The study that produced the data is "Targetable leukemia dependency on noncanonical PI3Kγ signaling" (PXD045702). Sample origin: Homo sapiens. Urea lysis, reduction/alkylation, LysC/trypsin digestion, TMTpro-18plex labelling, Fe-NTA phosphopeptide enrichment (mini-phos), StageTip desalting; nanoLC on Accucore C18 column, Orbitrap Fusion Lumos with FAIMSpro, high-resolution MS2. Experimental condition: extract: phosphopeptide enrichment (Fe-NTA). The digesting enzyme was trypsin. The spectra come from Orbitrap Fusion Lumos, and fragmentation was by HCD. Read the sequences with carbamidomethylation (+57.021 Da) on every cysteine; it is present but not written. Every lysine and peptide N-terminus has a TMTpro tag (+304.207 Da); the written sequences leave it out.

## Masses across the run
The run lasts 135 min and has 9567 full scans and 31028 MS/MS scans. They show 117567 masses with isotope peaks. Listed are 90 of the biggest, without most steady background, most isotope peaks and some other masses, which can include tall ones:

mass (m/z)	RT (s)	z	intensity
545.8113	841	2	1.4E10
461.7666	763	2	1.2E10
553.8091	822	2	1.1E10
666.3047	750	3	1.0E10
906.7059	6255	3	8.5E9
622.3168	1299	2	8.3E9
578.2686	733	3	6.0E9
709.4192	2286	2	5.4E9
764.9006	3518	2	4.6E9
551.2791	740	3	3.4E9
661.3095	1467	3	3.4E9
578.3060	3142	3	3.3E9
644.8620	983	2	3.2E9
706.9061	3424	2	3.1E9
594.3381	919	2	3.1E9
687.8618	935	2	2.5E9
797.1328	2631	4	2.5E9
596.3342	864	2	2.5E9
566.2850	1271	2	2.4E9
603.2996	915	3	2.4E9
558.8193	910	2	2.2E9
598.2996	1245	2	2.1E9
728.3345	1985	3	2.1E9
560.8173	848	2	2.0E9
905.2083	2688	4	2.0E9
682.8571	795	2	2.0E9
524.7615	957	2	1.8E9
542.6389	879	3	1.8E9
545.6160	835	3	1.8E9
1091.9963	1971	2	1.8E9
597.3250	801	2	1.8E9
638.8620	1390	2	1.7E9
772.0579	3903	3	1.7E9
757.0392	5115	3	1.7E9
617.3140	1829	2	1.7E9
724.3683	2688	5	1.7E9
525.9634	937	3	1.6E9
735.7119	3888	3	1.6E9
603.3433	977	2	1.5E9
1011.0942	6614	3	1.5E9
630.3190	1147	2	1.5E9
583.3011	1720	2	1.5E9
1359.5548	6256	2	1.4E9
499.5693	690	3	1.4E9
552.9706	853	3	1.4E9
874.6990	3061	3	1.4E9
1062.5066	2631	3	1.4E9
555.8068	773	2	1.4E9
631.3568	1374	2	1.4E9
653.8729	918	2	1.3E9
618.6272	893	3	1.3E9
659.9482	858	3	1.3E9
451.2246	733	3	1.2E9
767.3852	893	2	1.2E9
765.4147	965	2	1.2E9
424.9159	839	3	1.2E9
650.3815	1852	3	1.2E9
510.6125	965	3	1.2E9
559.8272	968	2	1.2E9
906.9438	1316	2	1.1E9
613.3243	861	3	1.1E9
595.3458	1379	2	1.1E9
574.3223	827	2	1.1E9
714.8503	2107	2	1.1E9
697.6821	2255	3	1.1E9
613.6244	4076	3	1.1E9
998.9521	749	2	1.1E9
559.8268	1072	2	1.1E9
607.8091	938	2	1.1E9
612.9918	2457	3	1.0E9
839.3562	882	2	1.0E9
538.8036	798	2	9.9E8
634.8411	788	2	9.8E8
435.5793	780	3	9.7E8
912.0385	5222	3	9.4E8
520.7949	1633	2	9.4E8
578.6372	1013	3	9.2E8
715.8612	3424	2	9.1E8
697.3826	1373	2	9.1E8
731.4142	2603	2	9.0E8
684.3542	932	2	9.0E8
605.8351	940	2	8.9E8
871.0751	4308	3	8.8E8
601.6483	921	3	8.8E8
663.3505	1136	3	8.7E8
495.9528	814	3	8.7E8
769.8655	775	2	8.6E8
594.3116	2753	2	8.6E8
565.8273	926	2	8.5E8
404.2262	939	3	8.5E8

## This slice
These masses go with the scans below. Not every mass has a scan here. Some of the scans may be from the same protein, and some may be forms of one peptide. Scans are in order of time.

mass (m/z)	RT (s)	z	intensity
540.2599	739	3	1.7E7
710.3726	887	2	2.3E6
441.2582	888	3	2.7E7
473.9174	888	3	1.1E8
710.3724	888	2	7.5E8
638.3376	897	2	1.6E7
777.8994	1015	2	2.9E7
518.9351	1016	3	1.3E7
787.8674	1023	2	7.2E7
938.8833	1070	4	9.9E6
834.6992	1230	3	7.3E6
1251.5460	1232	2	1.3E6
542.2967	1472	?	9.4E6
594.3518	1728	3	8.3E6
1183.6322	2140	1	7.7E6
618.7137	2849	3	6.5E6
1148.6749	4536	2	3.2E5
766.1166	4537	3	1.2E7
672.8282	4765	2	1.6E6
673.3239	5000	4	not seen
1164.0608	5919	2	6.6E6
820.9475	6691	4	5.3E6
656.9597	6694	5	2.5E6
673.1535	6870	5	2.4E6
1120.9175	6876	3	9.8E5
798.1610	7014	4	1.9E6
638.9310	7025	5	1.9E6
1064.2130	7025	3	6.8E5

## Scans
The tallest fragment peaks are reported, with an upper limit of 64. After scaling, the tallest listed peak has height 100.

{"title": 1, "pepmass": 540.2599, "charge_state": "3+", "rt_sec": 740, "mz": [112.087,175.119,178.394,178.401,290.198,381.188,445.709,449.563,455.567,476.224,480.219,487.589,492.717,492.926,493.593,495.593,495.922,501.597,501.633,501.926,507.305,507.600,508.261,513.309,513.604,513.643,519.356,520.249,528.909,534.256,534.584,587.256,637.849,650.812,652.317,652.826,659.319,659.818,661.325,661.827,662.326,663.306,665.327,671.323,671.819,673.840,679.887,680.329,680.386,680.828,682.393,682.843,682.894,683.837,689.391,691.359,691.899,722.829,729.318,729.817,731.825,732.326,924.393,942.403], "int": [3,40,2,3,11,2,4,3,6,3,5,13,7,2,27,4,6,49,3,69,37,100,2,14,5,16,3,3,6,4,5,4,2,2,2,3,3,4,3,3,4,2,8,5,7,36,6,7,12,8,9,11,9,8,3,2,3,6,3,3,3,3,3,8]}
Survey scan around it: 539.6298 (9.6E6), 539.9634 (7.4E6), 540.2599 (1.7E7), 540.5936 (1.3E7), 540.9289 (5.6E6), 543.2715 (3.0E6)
Likeliest peptide: TRS[+79.9663]EREWDR
Match probability: 75%
Other candidates: T[+79.9663]RSEREWDR (25%)
Source protein: Apoptotic chromatin condensation inducer in the nucleus (ACIN1, Q9UKV3)
Peak labels (best match): Imm-R-NH3 = 112.087, y1 = 175.119, y5^2 = 381.188, y6^2 = 445.709, y3 = 476.224, y7-H3PO4^2 = 480.219, precursor-H3PO4^3 = 507.600, precursor-H2O^3 = 534.256, precursor-NH3^3 = 534.584, y4-H2O = 587.256, b8-H3PO4^2 = 673.840, b8^2 = 722.829

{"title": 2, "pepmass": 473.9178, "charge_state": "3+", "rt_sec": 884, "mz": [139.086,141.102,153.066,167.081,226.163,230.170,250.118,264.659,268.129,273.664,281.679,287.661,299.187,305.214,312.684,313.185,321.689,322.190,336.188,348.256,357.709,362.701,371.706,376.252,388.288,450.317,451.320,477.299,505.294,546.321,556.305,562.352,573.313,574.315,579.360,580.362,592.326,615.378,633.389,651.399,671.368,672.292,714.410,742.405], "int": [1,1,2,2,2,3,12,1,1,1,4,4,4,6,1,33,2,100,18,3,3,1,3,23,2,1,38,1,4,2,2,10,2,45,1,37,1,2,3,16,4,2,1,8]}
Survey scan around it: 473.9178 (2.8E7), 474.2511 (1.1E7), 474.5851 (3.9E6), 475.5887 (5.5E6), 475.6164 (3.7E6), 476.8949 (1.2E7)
Likeliest peptide: AES[+79.9663]PAEK
Match probability: 99%
Source protein: Apoptotic chromatin condensation inducer in the nucleus (ACIN1, Q9UKV3)
Peak labels: y1^2 = 226.163, y2-H2O^2 = 281.679, tag ion = 305.214, a1 = 348.256, b1 = 376.252, y1 = 451.320, a2 = 477.299, b2 = 505.294, y2-H2O = 562.352, b3-H3PO4 = 574.315, y2 = 580.362, y3-H2O = 633.389, y3 = 651.399, b4-H3PO4 = 671.368, b3 = 672.292, b5-H3PO4 = 742.405

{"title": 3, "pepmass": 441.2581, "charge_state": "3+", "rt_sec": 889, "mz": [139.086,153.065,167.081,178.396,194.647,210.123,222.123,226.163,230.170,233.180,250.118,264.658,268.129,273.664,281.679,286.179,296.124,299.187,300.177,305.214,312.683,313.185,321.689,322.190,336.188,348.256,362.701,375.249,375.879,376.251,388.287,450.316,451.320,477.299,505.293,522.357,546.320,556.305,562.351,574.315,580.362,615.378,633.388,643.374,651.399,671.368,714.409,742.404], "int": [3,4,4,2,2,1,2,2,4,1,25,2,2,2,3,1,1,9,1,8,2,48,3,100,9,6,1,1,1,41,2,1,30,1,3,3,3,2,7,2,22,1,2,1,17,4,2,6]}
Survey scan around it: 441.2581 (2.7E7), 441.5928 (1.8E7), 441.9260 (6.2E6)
Relative to scan 2, the neutral mass is about 97.98 Da lighter. The peaks in common include scan 2's b1, b2, y1, y1^2, y2 and y3. Moved by the same mass: that scan's b3 to 574.315.
Likeliest peptide: AES[-18.0106]PAEK
Match probability: 90%
Source protein: Apoptotic chromatin condensation inducer in the nucleus (ACIN1, Q9UKV3)
Peak labels: y1^2 = 226.163, y2-H2O^2 = 281.679, ES[-18.0106]P internal = 296.124, tag ion = 305.214, a1 = 348.256, b1 = 376.251, y1 = 451.320, a2 = 477.299, b2 = 505.293, a3 = 546.320, b3-H2O = 556.305, y2-H2O = 562.351, b3 = 574.315, y2 = 580.362, y3-H2O = 633.388, a4 = 643.374, y3 = 651.399, b4 = 671.368, a5 = 714.409, b5 = 742.404

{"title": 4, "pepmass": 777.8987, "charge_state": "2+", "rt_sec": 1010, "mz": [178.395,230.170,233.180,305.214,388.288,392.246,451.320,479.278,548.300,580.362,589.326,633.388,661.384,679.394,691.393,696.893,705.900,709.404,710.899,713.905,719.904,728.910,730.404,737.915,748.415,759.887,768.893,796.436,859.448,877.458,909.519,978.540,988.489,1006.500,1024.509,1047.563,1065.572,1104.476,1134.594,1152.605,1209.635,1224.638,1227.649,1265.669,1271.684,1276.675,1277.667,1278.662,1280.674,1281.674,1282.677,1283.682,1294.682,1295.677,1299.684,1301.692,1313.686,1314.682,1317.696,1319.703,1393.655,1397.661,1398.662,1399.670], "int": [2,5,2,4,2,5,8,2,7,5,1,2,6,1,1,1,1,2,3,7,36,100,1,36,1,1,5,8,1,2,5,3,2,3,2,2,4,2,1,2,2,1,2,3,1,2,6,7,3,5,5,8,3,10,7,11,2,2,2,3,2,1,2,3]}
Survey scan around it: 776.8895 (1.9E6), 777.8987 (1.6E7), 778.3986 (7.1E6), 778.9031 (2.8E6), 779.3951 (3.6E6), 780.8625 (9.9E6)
Likeliest peptide: SSS[+79.9663]ISEEK
Match probability: 98%
Source protein: Apoptotic chromatin condensation inducer in the nucleus (ACIN1, Q9UKV3)
Peak labels: tag ion = 305.214, b1 = 392.246, y1 = 451.320, b2 = 479.278, b3-H3PO4 = 548.300, y2 = 580.362, b4-H3PO4 = 661.384, y3-H2O = 691.393, y3 = 709.404, precursor-H3PO4^2 = 728.910, b5-H3PO4 = 748.415, precursor-H2O^2 = 768.893, y4 = 796.436, b6-H3PO4 = 877.458, y5 = 909.519, y6-H3PO4 = 978.540, b7-H3PO4 = 1006.500, y7-H3PO4 = 1065.572, b7 = 1104.476

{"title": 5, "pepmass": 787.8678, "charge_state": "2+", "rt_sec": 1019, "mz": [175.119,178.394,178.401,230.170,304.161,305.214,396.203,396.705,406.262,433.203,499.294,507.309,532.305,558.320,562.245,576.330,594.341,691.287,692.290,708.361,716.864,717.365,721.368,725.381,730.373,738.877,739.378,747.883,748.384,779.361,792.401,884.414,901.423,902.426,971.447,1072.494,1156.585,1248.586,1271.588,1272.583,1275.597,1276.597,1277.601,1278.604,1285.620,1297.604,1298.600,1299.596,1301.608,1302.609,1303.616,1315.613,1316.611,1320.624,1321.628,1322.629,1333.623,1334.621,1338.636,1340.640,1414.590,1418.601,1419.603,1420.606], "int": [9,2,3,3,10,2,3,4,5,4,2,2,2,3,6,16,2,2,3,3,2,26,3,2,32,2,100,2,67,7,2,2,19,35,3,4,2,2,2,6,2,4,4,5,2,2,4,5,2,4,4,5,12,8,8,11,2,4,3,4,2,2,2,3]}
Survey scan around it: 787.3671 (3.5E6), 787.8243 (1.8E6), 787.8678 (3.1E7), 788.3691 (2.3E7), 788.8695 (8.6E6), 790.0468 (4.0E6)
Likeliest peptide: TTS[+79.9663]PLEEEER
Match probability: 99%
Source protein: Apoptotic chromatin condensation inducer in the nucleus (ACIN1, Q9UKV3)
Peak labels: y1 = 175.119, y2 = 304.161, tag ion = 305.214, b1 = 406.262, y3 = 433.203, b2 = 507.309, y4 = 562.245, b3-H3PO4 = 576.330, y5 = 691.287, precursor-H3PO4^2 = 738.877, y7 = 901.423

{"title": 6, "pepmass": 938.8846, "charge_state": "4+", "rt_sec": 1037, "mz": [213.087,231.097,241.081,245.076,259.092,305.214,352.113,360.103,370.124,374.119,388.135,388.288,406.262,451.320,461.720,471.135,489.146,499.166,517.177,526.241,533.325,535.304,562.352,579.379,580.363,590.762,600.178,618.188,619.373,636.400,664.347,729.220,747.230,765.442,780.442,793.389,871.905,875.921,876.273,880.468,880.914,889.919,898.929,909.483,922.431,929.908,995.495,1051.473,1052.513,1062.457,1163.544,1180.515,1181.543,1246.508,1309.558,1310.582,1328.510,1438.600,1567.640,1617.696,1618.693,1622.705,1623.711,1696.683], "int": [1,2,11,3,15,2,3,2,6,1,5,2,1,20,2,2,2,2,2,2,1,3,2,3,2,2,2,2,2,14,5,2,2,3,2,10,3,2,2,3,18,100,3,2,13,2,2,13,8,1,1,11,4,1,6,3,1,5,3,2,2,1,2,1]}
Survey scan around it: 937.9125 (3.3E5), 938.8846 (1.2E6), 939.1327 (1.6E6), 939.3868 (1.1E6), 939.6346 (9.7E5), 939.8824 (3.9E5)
Likeliest peptide: TEEEEEEEEEEEEDDEEEEGDDEGQK
Match probability: 99%
Source protein: Apoptotic chromatin condensation inducer in the nucleus (ACIN1, Q9UKV3)
Peak labels: tag ion = 305.214, EDD internal = 360.103, EEE-H2O internal = 370.124, EED internal = 374.119, EEE internal = 388.135, b1 = 406.262, y1 = 451.320, EEDD internal = 489.146, EEEE internal = 517.177, b2 = 535.304, y2-NH3 = 562.352, y2 = 579.379, y3-NH3 = 619.373, y3 = 636.400, b3 = 664.347, y4 = 765.442, b4 = 793.389, y5 = 880.468, b5 = 922.431, y6 = 995.495, b6 = 1051.473, y7 = 1052.513, y8-H2O = 1163.544, b7 = 1180.515, b8 = 1309.558, b9 = 1438.600, b10 = 1567.640, b11 = 1696.683

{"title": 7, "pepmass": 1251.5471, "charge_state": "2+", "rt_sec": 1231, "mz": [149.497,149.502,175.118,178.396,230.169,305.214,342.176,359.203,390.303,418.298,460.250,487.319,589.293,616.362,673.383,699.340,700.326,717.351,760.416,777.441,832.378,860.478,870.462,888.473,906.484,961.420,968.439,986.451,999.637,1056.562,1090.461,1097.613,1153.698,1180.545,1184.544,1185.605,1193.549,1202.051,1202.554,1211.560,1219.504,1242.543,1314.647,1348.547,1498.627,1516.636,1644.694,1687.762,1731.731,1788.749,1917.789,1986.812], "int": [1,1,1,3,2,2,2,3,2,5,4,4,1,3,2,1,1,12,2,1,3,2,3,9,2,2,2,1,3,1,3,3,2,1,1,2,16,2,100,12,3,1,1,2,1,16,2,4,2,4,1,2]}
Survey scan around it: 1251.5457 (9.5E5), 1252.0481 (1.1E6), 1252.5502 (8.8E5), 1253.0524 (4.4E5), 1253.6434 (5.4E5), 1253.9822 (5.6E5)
Likeliest peptide: LS[+79.9663]EGSQPAEEEEDQETPSR
Match probability: 99%
Source protein: Apoptotic chromatin condensation inducer in the nucleus (ACIN1, Q9UKV3)
Peak labels: y1 = 175.118, tag ion = 305.214, y3-NH3 = 342.176, y3 = 359.203, a1 = 390.303, b1 = 418.298, y4 = 460.250, b2-H3PO4 = 487.319, y5 = 589.293, b3-H3PO4 = 616.362, b4-H3PO4 = 673.383, y6-H2O = 699.340, y6-NH3 = 700.326, y6 = 717.351, b5-H3PO4 = 760.416, y7 = 832.378, b6-H3PO4 = 888.473, y8 = 961.420, b6-H2O = 968.439, b6 = 986.451, b8-H3PO4 = 1056.562, y9 = 1090.461, b9-H3PO4 = 1185.605, precursor-H3PO4^2 = 1202.554, y10 = 1219.504, precursor-H2O^2 = 1242.543, b10-H3PO4 = 1314.647, y11 = 1348.547, y13-H2O = 1498.627, y13 = 1516.636, y14 = 1644.694, b13-H3PO4 = 1687.762, y15 = 1731.731, y16 = 1788.749, y17 = 1917.789, y18-H3PO4 = 1986.812

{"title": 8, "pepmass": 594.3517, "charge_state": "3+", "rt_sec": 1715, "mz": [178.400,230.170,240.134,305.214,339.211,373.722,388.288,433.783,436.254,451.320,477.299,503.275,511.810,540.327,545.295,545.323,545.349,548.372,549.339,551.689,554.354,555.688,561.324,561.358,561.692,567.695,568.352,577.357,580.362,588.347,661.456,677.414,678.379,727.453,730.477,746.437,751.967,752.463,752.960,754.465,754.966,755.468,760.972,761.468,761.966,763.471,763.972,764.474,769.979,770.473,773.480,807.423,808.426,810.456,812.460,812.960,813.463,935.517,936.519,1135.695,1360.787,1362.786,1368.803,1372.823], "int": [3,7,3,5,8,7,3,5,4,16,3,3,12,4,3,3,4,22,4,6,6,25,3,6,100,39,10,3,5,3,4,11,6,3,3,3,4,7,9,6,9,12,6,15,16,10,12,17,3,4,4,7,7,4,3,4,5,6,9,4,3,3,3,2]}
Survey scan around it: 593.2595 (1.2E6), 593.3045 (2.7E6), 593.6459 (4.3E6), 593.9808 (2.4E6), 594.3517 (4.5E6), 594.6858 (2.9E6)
Likeliest peptide: KESS[+79.9663]LPK
Match probability: 90%
Other candidates: KES[+79.9663]SLPK (5%)
Source protein: Apoptotic chromatin condensation inducer in the nucleus (ACIN1, Q9UKV3)
Peak labels (best match): tag ion = 305.214, b2^2 = 433.783, y1 = 451.320, b3^2 = 477.299, b4-H3PO4^2 = 511.810, y2 = 548.372, precursor-H3PO4^3 = 561.692, b5-H3PO4^2 = 568.352, precursor-H2O^3 = 588.347, y3 = 661.456, y4-H3PO4 = 730.477, b5-H3PO4 = 1135.695

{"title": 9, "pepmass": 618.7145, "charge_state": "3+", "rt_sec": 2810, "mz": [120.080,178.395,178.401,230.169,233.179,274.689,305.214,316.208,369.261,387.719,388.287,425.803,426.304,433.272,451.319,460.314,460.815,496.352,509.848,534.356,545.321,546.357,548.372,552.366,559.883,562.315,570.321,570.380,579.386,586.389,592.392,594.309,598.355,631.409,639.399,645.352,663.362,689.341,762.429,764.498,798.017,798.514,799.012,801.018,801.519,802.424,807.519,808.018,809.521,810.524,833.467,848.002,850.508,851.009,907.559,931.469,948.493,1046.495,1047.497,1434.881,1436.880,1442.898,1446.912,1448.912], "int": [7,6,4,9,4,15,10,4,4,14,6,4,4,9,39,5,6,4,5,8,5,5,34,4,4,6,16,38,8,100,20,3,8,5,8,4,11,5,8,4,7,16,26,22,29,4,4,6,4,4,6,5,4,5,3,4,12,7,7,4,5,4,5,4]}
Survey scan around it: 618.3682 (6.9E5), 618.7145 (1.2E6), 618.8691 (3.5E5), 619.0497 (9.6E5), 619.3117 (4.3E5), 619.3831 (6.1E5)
Likeliest peptide: KIS[+79.9663]VVSTK
Match probability: 90%
Source protein: a variant or close relative of Apoptotic chromatin condensation inducer in the nucleus (ACIN1, Q9UKV3)
Peak labels: tag ion = 305.214, b1^2 = 369.261, b2^2 = 425.803, b2^2 13C = 426.304, y1 = 451.319, b3-H3PO4^2 = 460.314, b3-H3PO4^2 13C = 460.815, b4-H3PO4^2 = 509.848, y2-H2O = 534.356, y2 = 552.366, y3 = 639.399

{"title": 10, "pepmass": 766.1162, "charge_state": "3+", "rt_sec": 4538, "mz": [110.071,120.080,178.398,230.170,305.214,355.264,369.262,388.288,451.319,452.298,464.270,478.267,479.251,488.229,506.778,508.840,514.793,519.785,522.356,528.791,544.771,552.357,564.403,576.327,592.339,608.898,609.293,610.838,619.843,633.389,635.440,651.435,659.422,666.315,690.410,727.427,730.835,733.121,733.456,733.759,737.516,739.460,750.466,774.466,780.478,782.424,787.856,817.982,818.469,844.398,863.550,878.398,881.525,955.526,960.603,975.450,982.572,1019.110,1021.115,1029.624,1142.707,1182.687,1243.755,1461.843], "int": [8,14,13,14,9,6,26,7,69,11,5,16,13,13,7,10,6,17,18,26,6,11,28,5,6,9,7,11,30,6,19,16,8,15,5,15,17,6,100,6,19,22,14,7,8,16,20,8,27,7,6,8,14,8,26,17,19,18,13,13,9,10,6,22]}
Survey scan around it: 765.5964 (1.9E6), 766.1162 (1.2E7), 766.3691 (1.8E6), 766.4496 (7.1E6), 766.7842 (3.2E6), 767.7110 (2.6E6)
Likeliest peptide: KPS[+79.9663]ISITTESLK
Match probability: 99%
Source protein: Apoptotic chromatin condensation inducer in the nucleus (ACIN1, Q9UKV3)
Peak labels: tag ion = 305.214, b1^2 = 369.262, y1 = 451.319, b3-H3PO4^2 = 452.298, b4-H3PO4^2 = 508.840, b5-H3PO4^2 = 552.357, y2 = 564.403, b5-H2O^2 = 592.339, b6-H3PO4^2 = 608.898, y3 = 651.435, b7-H3PO4^2 = 659.422, precursor-H3PO4^3 = 733.456, b1 = 737.516, b9-H3PO4^2 = 774.466, y4 = 780.478, b10-H3PO4^2 = 817.982, y5 = 881.525, y6 = 982.572, y8 = 1182.687, y11-H3PO4 = 1461.843

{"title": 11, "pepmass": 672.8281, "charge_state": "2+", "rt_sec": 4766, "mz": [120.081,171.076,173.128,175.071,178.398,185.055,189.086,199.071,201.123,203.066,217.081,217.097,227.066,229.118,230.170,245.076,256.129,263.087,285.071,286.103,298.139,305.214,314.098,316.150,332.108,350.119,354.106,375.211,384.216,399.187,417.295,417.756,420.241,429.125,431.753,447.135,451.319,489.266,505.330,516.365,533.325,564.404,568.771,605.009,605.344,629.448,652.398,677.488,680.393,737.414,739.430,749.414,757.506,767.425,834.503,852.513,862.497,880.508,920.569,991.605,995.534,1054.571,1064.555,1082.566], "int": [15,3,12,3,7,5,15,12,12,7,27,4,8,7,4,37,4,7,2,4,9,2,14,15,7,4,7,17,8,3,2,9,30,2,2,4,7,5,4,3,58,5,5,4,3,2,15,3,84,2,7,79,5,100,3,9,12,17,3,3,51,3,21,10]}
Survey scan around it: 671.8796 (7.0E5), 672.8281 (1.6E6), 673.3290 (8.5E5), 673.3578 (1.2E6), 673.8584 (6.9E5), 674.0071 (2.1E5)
Likeliest peptide: DLFSLDSED
Match probability: 99%
Source protein: PAXIP1-associated glutamate-rich protein 1 (PAGR1, Q9BTK6)
Peak labels: Imm-F = 120.081, SL-CO internal = 173.128, DS-CO internal = 175.071, DS-H2O internal = 185.055, SE-CO internal = 189.086, SE-H2O internal = 199.071, SL internal = 201.123, DS internal = 203.066, SE internal = 217.081, LD internal = 229.118, y2-H2O = 245.076, y2 = 263.087, SLD-H2O internal = 298.139, tag ion = 305.214, SLD internal = 316.150, y3-H2O = 332.108, y3 = 350.119, b1 = 420.241, y4-H2O = 447.135, a2 = 505.330, b2 = 533.325, a3 = 652.398, b3 = 680.393, a4 = 739.430, b4-H2O = 749.414, b4 = 767.425, a5 = 852.513, b5-H2O = 862.497, b5 = 880.508, b6 = 995.534, a7 = 1054.571, b7-H2O = 1064.555, b7 = 1082.566

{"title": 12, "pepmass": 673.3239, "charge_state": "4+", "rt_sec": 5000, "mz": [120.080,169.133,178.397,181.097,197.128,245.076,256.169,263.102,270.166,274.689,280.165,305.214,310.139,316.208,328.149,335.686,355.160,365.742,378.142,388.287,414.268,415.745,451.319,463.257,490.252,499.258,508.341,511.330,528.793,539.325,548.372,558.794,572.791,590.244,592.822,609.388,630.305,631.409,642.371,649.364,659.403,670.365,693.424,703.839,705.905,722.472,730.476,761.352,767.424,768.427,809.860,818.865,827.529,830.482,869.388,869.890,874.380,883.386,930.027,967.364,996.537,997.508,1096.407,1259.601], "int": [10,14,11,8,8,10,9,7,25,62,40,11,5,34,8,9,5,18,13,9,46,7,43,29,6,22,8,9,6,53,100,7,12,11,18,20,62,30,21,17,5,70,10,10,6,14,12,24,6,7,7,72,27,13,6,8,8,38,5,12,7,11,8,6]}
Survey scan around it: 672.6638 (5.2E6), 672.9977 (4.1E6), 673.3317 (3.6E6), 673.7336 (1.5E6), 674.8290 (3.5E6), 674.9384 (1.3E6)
Likeliest peptide: PHMPTEFDFDDEPVT[+79.9663]PK
Match probability: 99%
Source protein: PAXIP1-associated glutamate-rich protein 1 (PAGR1, Q9BTK6)
Peak labels: Imm-F = 120.080, PV-CO internal = 169.133, PV internal = 197.128, DE internal = 245.076, FD internal = 263.102, b2^2 = 270.166, y2^2 = 274.689, tag ion = 305.214, PTE-H2O internal = 310.139, y3-H3PO4^2 = 316.208, PTE internal = 328.149, b3^2 = 335.686, y4-H3PO4^2 = 365.742, PVT[+79.9663] internal = 378.142, y5-H3PO4^2 = 414.268, y1 = 451.319, y5^2 = 463.257, b6-H2O^2 = 490.252, b6^2 = 499.258, a2 = 511.330, b2 = 539.325, y2 = 548.372, b7^2 = 572.791, PTEFD internal = 590.244, b8^2 = 630.305, y3-H3PO4 = 631.409, a3 = 642.371, b3 = 670.365, b9^2 = 703.839, y4-H3PO4 = 730.476, b10^2 = 761.352, b4 = 767.424, b11-H2O^2 = 809.860, b11^2 = 818.865, y5-H3PO4 = 827.529, b12-H2O^2 = 874.380, b12^2 = 883.386, b6 = 997.508, b8 = 1259.601

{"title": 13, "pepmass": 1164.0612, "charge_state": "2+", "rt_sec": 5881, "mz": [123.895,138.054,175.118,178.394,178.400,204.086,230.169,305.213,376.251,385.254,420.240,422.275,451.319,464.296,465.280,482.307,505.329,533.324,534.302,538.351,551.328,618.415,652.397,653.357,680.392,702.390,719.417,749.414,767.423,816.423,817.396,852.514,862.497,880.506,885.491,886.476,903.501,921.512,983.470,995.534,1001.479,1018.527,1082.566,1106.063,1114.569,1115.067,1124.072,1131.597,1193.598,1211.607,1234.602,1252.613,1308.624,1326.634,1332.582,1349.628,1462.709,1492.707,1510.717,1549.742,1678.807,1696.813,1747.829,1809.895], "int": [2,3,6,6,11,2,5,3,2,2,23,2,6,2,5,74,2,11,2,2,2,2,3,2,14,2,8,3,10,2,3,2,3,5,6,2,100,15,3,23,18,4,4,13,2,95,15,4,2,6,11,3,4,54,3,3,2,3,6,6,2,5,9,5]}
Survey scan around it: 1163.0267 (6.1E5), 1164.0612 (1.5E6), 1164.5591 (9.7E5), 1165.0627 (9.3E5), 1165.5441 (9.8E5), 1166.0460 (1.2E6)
Compared with scan 11, the neutral mass is about 982.47 Da heavier. The peaks in common include that scan's b1, b2, b3, b4, b5, b6 and b7. Moved by the same mass: scan 11's y3 to 1332.582 (y12 here).
Likeliest peptide: DLFSLDSEDPSPAS[+79.9663]PPLR
Match probability: 99%
Source protein: PAXIP1-associated glutamate-rich protein 1 (PAGR1, Q9BTK6)
Peak labels: y1 = 175.118, tag ion = 305.213, y3 = 385.254, b1 = 420.240, y4-H2O = 464.296, y4-NH3 = 465.280, y4 = 482.307, a2 = 505.329, b2 = 533.324, y5-H3PO4 = 551.328, a3 = 652.397, b3 = 680.392, y7-H3PO4 = 719.417, b4-H2O = 749.414, b4 = 767.423, y7 = 817.396, a5 = 852.514, b5-H2O = 862.497, b5 = 880.506, y9-H3PO4 = 903.501, y9-H2O = 983.470, b6 = 995.534, y9 = 1001.479, y10-H3PO4 = 1018.527, b7 = 1082.566, precursor-H3PO4^2 = 1115.067, b8-H2O = 1193.598, b8 = 1211.607, y12-H3PO4 = 1234.602, b9-H2O = 1308.624, b9 = 1326.634, y12 = 1332.582, y13-H3PO4 = 1349.628, y14-H3PO4 = 1462.709, b11-H2O = 1492.707, b11 = 1510.717, y15-H3PO4 = 1549.742, b13 = 1678.807, y16-H3PO4 = 1696.813, b14-H3PO4 = 1747.829, y17-H3PO4 = 1809.895

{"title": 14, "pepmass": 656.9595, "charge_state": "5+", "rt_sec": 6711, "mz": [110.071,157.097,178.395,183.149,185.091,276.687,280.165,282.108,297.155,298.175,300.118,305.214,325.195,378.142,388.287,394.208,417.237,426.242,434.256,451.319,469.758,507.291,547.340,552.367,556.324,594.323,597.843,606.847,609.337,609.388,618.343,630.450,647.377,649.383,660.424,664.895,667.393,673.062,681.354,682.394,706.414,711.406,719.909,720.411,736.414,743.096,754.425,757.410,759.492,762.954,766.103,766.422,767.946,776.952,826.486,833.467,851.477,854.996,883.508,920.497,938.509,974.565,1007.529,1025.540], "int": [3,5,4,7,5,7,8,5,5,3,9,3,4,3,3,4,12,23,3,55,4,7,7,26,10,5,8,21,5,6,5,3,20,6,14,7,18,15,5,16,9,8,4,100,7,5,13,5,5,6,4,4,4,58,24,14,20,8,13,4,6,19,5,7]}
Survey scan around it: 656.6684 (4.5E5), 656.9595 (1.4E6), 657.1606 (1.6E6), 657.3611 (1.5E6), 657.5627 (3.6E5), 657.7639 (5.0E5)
Likeliest peptide: ELLVSQHTVQLVGGLS[+79.9663]PLSSPSDTK
Match probability: 95%
Source protein: Apoptotic chromatin condensation inducer in the nucleus (ACIN1, Q9UKV3)
Peak labels: Imm-H = 110.071, VG internal = 157.097, SP internal = 185.091, y2^2 = 276.687, PLS-H2O internal = 280.165, PSD-H2O internal = 282.108, PLS internal = 298.175, PSD internal = 300.118, tag ion = 305.214, y3-H2O^2 = 325.195, LS[+79.9663]P internal = 378.142, y5-H2O^2 = 417.237, y5^2 = 426.242, b1 = 434.256, y1 = 451.319, y6^2 = 469.758, b2 = 547.340, y2 = 552.367, b7^2 = 556.324, b8-H2O^2 = 597.843, b8^2 = 606.847, y9-H2O^2 = 609.337, y9^2 = 618.343, b9-H2O^2 = 647.377, y3-H2O = 649.383, b3 = 660.424, y3 = 667.393, b10-H2O^2 = 711.406, b10^2 = 720.411, y4-H2O = 736.414, y4 = 754.425, b4 = 759.492, y13-H3PO4^2 = 766.422, b11-H2O^2 = 767.946, b11^2 = 776.952, b12^2 = 826.486, y5-H2O = 833.467, y5 = 851.477, b13^2 = 854.996, b14^2 = 883.508, y6-H2O = 920.497, y6 = 938.509, y7-H2O = 1007.529, y7 = 1025.540

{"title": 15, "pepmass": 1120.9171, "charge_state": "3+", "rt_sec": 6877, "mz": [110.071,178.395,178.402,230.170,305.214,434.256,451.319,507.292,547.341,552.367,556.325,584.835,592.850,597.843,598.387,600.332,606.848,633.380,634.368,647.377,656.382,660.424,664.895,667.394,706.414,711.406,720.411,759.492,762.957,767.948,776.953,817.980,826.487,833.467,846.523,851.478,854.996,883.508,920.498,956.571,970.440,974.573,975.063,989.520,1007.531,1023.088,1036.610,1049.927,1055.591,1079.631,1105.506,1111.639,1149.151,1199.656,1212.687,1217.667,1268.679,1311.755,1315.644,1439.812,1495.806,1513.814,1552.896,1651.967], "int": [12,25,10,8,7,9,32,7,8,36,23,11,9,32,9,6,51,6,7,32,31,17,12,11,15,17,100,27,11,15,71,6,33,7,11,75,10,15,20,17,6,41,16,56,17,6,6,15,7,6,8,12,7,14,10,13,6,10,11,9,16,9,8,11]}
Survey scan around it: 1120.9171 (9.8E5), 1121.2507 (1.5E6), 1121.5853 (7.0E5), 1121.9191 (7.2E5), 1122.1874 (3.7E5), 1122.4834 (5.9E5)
Against scan 14, this peptide measures about 79.97 Da heavier. Recurring here: scan 14's b11^2, b12^2, b13^2, b14^2, y1, y2, y3 and y5. Moved by the same mass: scan 14's y7 to 1105.506.
Likeliest peptide: ELLVSQHTVQLVGGLS[+79.9663]PLSS[+79.9663]PSDTK
Match probability: 95%
Source protein: Apoptotic chromatin condensation inducer in the nucleus (ACIN1, Q9UKV3)
Peak labels: Imm-H = 110.071, tag ion = 305.214, b1 = 434.256, y1 = 451.319, b2 = 547.341, y2 = 552.367, b7^2 = 556.325, b8-H2O^2 = 597.843, b8^2 = 606.848, b9-H2O^2 = 647.377, b9^2 = 656.382, b3 = 660.424, y3 = 667.394, b10-H2O^2 = 711.406, b10^2 = 720.411, b4 = 759.492, b11-H2O^2 = 767.948, b11^2 = 776.953, b12-NH3^2 = 817.980, b12^2 = 826.487, y5-H2O = 833.467, b5 = 846.523, y5 = 851.478, b13^2 = 854.996, b14^2 = 883.508, y6-H3PO4 = 920.498, b6-H2O = 956.571, b6 = 974.573, y7-H3PO4 = 1007.531, b17-H3PO4^2 = 1023.088, b18-H3PO4^2 = 1079.631, y7 = 1105.506, b7 = 1111.639, b8 = 1212.687, y9-H3PO4 = 1217.667, b9 = 1311.755, y9 = 1315.644, b10 = 1439.812, b11 = 1552.896, b12 = 1651.967

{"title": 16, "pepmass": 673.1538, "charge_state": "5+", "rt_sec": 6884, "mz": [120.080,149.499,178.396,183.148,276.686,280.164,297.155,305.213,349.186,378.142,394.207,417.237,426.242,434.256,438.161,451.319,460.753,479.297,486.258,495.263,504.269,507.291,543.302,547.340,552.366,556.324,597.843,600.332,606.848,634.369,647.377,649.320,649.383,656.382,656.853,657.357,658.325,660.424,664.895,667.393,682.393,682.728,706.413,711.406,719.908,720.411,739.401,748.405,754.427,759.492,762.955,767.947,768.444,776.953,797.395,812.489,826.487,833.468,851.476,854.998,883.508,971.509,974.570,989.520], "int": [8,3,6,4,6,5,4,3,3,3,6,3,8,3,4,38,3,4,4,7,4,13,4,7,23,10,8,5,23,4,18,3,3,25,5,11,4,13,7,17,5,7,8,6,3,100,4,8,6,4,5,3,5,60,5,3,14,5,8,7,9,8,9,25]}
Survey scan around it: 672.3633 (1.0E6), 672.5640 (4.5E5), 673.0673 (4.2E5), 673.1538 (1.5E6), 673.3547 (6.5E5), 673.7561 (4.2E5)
Likeliest peptide: ELLVSQHTVQLVGGLS[+79.9663]PLSS[+79.9663]PSDTK isolated at M+1
Match probability: 90%
Other candidates: ELLVSQHTVQLVGGLSPLS[+79.9663]S[+79.9663]PSDTK isolated at M+1 (5%)
Source protein: Apoptotic chromatin condensation inducer in the nucleus (ACIN1, Q9UKV3)
Peak labels (best match): y2^2 = 276.686, tag ion = 305.213, LS[+79.9663]P internal = 378.142, y5-H2O^2 = 417.237, y5^2 = 426.242, b1 = 434.256, y1 = 451.319, y6-H3PO4^2 = 460.753, y7-H3PO4^2 = 504.269, b2 = 547.340, y2 = 552.366, b7^2 = 556.324, b8-H2O^2 = 597.843, b8^2 = 606.848, b9-H2O^2 = 647.377, y9-H2O^2 = 649.320, y3-H2O = 649.383, b9^2 = 656.382, y9^2 = 658.325, b3 = 660.424, y3 = 667.393, b10-H2O^2 = 711.406, b10^2 = 720.411, y4 = 754.427, b4 = 759.492, b11-H2O^2 = 767.947, b11-NH3^2 = 768.444, b11^2 = 776.953, b12^2 = 826.487, y5-H2O = 833.468, y5 = 851.476, b13^2 = 854.998, b14^2 = 883.508

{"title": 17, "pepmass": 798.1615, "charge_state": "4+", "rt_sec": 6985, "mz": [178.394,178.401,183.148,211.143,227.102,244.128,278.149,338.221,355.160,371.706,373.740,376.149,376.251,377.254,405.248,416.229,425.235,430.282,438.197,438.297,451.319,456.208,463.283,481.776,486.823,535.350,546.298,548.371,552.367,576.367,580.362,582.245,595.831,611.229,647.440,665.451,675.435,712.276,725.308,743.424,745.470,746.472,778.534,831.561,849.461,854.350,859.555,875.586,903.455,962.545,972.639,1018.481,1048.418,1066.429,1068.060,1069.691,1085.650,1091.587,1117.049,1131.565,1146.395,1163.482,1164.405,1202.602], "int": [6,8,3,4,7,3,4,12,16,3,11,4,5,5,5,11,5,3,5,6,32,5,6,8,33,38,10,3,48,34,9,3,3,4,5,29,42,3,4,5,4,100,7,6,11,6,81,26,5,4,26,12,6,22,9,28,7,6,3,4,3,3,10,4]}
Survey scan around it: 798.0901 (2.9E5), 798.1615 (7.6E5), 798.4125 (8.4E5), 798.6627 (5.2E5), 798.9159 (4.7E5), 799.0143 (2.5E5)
Likeliest peptide: ASLVALPEQT[+79.9663]AS[+79.9663]EEETPPPLLTK
Match probability: 50%
Other candidates: ASLVALPEQTAS[+79.9663]EEET[+79.9663]PPPLLTK (30%); ASLVALPEQT[+79.9663]ASEEET[+79.9663]PPPLLTK (20%)
Source protein: Apoptotic chromatin condensation inducer in the nucleus (ACIN1, Q9UKV3)
Peak labels (best match): LP-CO internal = 183.148, LP internal = 211.143, PE internal = 227.102, PEQ internal = 355.160, b1 = 376.251, PPPL internal = 405.248, y5^2 = 438.297, y1 = 451.319, b2 = 463.283, y6^2 = 486.823, y7^2 = 535.350, a3 = 548.371, y2 = 552.367, b3 = 576.367, y3-H2O = 647.440, y3 = 665.451, b4 = 675.435, b5 = 746.472, y4 = 778.534, a6 = 831.561, y13-H3PO4^2 = 849.461, b6 = 859.555, y5 = 875.586, y6 = 972.639, y7 = 1069.691, b8 = 1085.650, y17-H3PO4^2 = 1117.049

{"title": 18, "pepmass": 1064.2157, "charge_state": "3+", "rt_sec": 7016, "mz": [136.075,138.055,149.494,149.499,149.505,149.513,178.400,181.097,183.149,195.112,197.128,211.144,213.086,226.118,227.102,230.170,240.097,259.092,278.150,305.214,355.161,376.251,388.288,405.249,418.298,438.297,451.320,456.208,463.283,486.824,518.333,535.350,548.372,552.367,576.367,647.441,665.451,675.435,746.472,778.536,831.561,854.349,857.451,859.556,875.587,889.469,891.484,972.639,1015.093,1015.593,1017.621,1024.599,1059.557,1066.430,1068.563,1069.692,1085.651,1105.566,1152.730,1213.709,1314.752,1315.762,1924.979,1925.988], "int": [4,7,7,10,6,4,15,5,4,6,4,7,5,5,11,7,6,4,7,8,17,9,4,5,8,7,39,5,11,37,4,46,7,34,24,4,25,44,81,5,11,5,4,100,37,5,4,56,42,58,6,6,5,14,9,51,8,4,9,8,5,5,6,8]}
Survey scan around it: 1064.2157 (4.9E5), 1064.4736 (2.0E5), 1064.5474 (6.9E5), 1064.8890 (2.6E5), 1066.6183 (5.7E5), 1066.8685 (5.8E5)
Likeliest peptide: ASLVALPEQTAS[+79.9663]EEET[+79.9663]PPPLLTK isolated at M+1
Match probability: 90%
Other candidates: ASLVALPEQT[+79.9663]ASEEET[+79.9663]PPPLLTK isolated at M+1 (5%)
Source protein: Apoptotic chromatin condensation inducer in the nucleus (ACIN1, Q9UKV3)
Peak labels (best match): LP-CO internal = 183.149, PP internal = 195.112, LP internal = 211.144, PE internal = 227.102, EE internal = 259.092, tag ion = 305.214, PEQ internal = 355.161, b1 = 376.251, PPPL internal = 405.249, y5^2 = 438.297, y1 = 451.320, PEQT internal = 456.208, b2 = 463.283, y6^2 = 486.824, PPPLL internal = 518.333, y7^2 = 535.350, a3 = 548.372, y2 = 552.367, b3 = 576.367, y3-H2O = 647.441, y3 = 665.451, b4 = 675.435, b5 = 746.472, y4 = 778.536, a6 = 831.561, b6 = 859.556, y5 = 875.587, y6 = 972.639, y7 = 1069.692, b8 = 1085.651, y8-H3PO4 = 1152.730, b9 = 1213.709, b10 = 1314.752, b10 13C = 1315.762

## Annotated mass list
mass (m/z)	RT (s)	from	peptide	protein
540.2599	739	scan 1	TRS[+79.9663]EREWDR (site uncertain)	ACIN1
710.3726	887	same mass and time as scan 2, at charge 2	AES[+79.9663]PAEK	ACIN1
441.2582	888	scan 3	AES[-18.0106]PAEK	ACIN1
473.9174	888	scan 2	AES[+79.9663]PAEK	ACIN1
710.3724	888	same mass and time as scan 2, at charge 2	AES[+79.9663]PAEK	ACIN1
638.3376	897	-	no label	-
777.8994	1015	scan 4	SSS[+79.9663]ISEEK	ACIN1
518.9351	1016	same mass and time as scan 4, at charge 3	SSS[+79.9663]ISEEK	ACIN1
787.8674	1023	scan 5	TTS[+79.9663]PLEEEER	ACIN1
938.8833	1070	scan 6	TEEEEEEEEEEEEDDEEEEGDDEGQK	ACIN1
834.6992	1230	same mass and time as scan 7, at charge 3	LS[+79.9663]EGSQPAEEEEDQETPSR	ACIN1
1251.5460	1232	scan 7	LS[+79.9663]EGSQPAEEEEDQETPSR	ACIN1
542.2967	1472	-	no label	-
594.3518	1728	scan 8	KESS[+79.9663]LPK (site uncertain)	ACIN1
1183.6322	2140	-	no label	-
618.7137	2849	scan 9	KIS[+79.9663]VVSTK	a variant or close relative of ACIN1
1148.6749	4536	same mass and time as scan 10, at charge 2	KPS[+79.9663]ISITTESLK	ACIN1
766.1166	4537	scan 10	KPS[+79.9663]ISITTESLK	ACIN1
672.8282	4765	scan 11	DLFSLDSED	PAGR1
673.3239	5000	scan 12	PHMPTEFDFDDEPVT[+79.9663]PK	PAGR1
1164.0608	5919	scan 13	DLFSLDSEDPSPAS[+79.9663]PPLR	PAGR1
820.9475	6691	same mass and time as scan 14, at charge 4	ELLVSQHTVQLVGGLS[+79.9663]PLSSPSDTK	ACIN1
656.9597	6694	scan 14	ELLVSQHTVQLVGGLS[+79.9663]PLSSPSDTK	ACIN1
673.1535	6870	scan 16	ELLVSQHTVQLVGGLS[+79.9663]PLSS[+79.9663]PSDTK isolated at M+1 (site uncertain)	ACIN1
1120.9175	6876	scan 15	ELLVSQHTVQLVGGLS[+79.9663]PLSS[+79.9663]PSDTK	ACIN1
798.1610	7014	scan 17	ASLVALPEQT[+79.9663]AS[+79.9663]EEETPPPLLTK (site uncertain)	ACIN1
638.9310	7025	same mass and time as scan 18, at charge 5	ASLVALPEQTAS[+79.9663]EEET[+79.9663]PPPLLTK isolated at M+1 (site uncertain)	ACIN1
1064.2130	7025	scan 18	ASLVALPEQTAS[+79.9663]EEET[+79.9663]PPPLLTK isolated at M+1 (site uncertain)	ACIN1

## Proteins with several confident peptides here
- Scans 1, 2, 3, 4, 5, 6, 7, 8, 9, 10, 14, 15, 16, 17 and 18: 11 peptides of Apoptotic chromatin condensation inducer in the nucleus (ACIN1, Q9UKV3) or of its close relatives.
- Scans 11, 12 and 13: 3 peptides of PAXIP1-associated glutamate-rich protein 1 (PAGR1, Q9BTK6). These scans cover residues 162-178 and 224-241 of its 254 residues.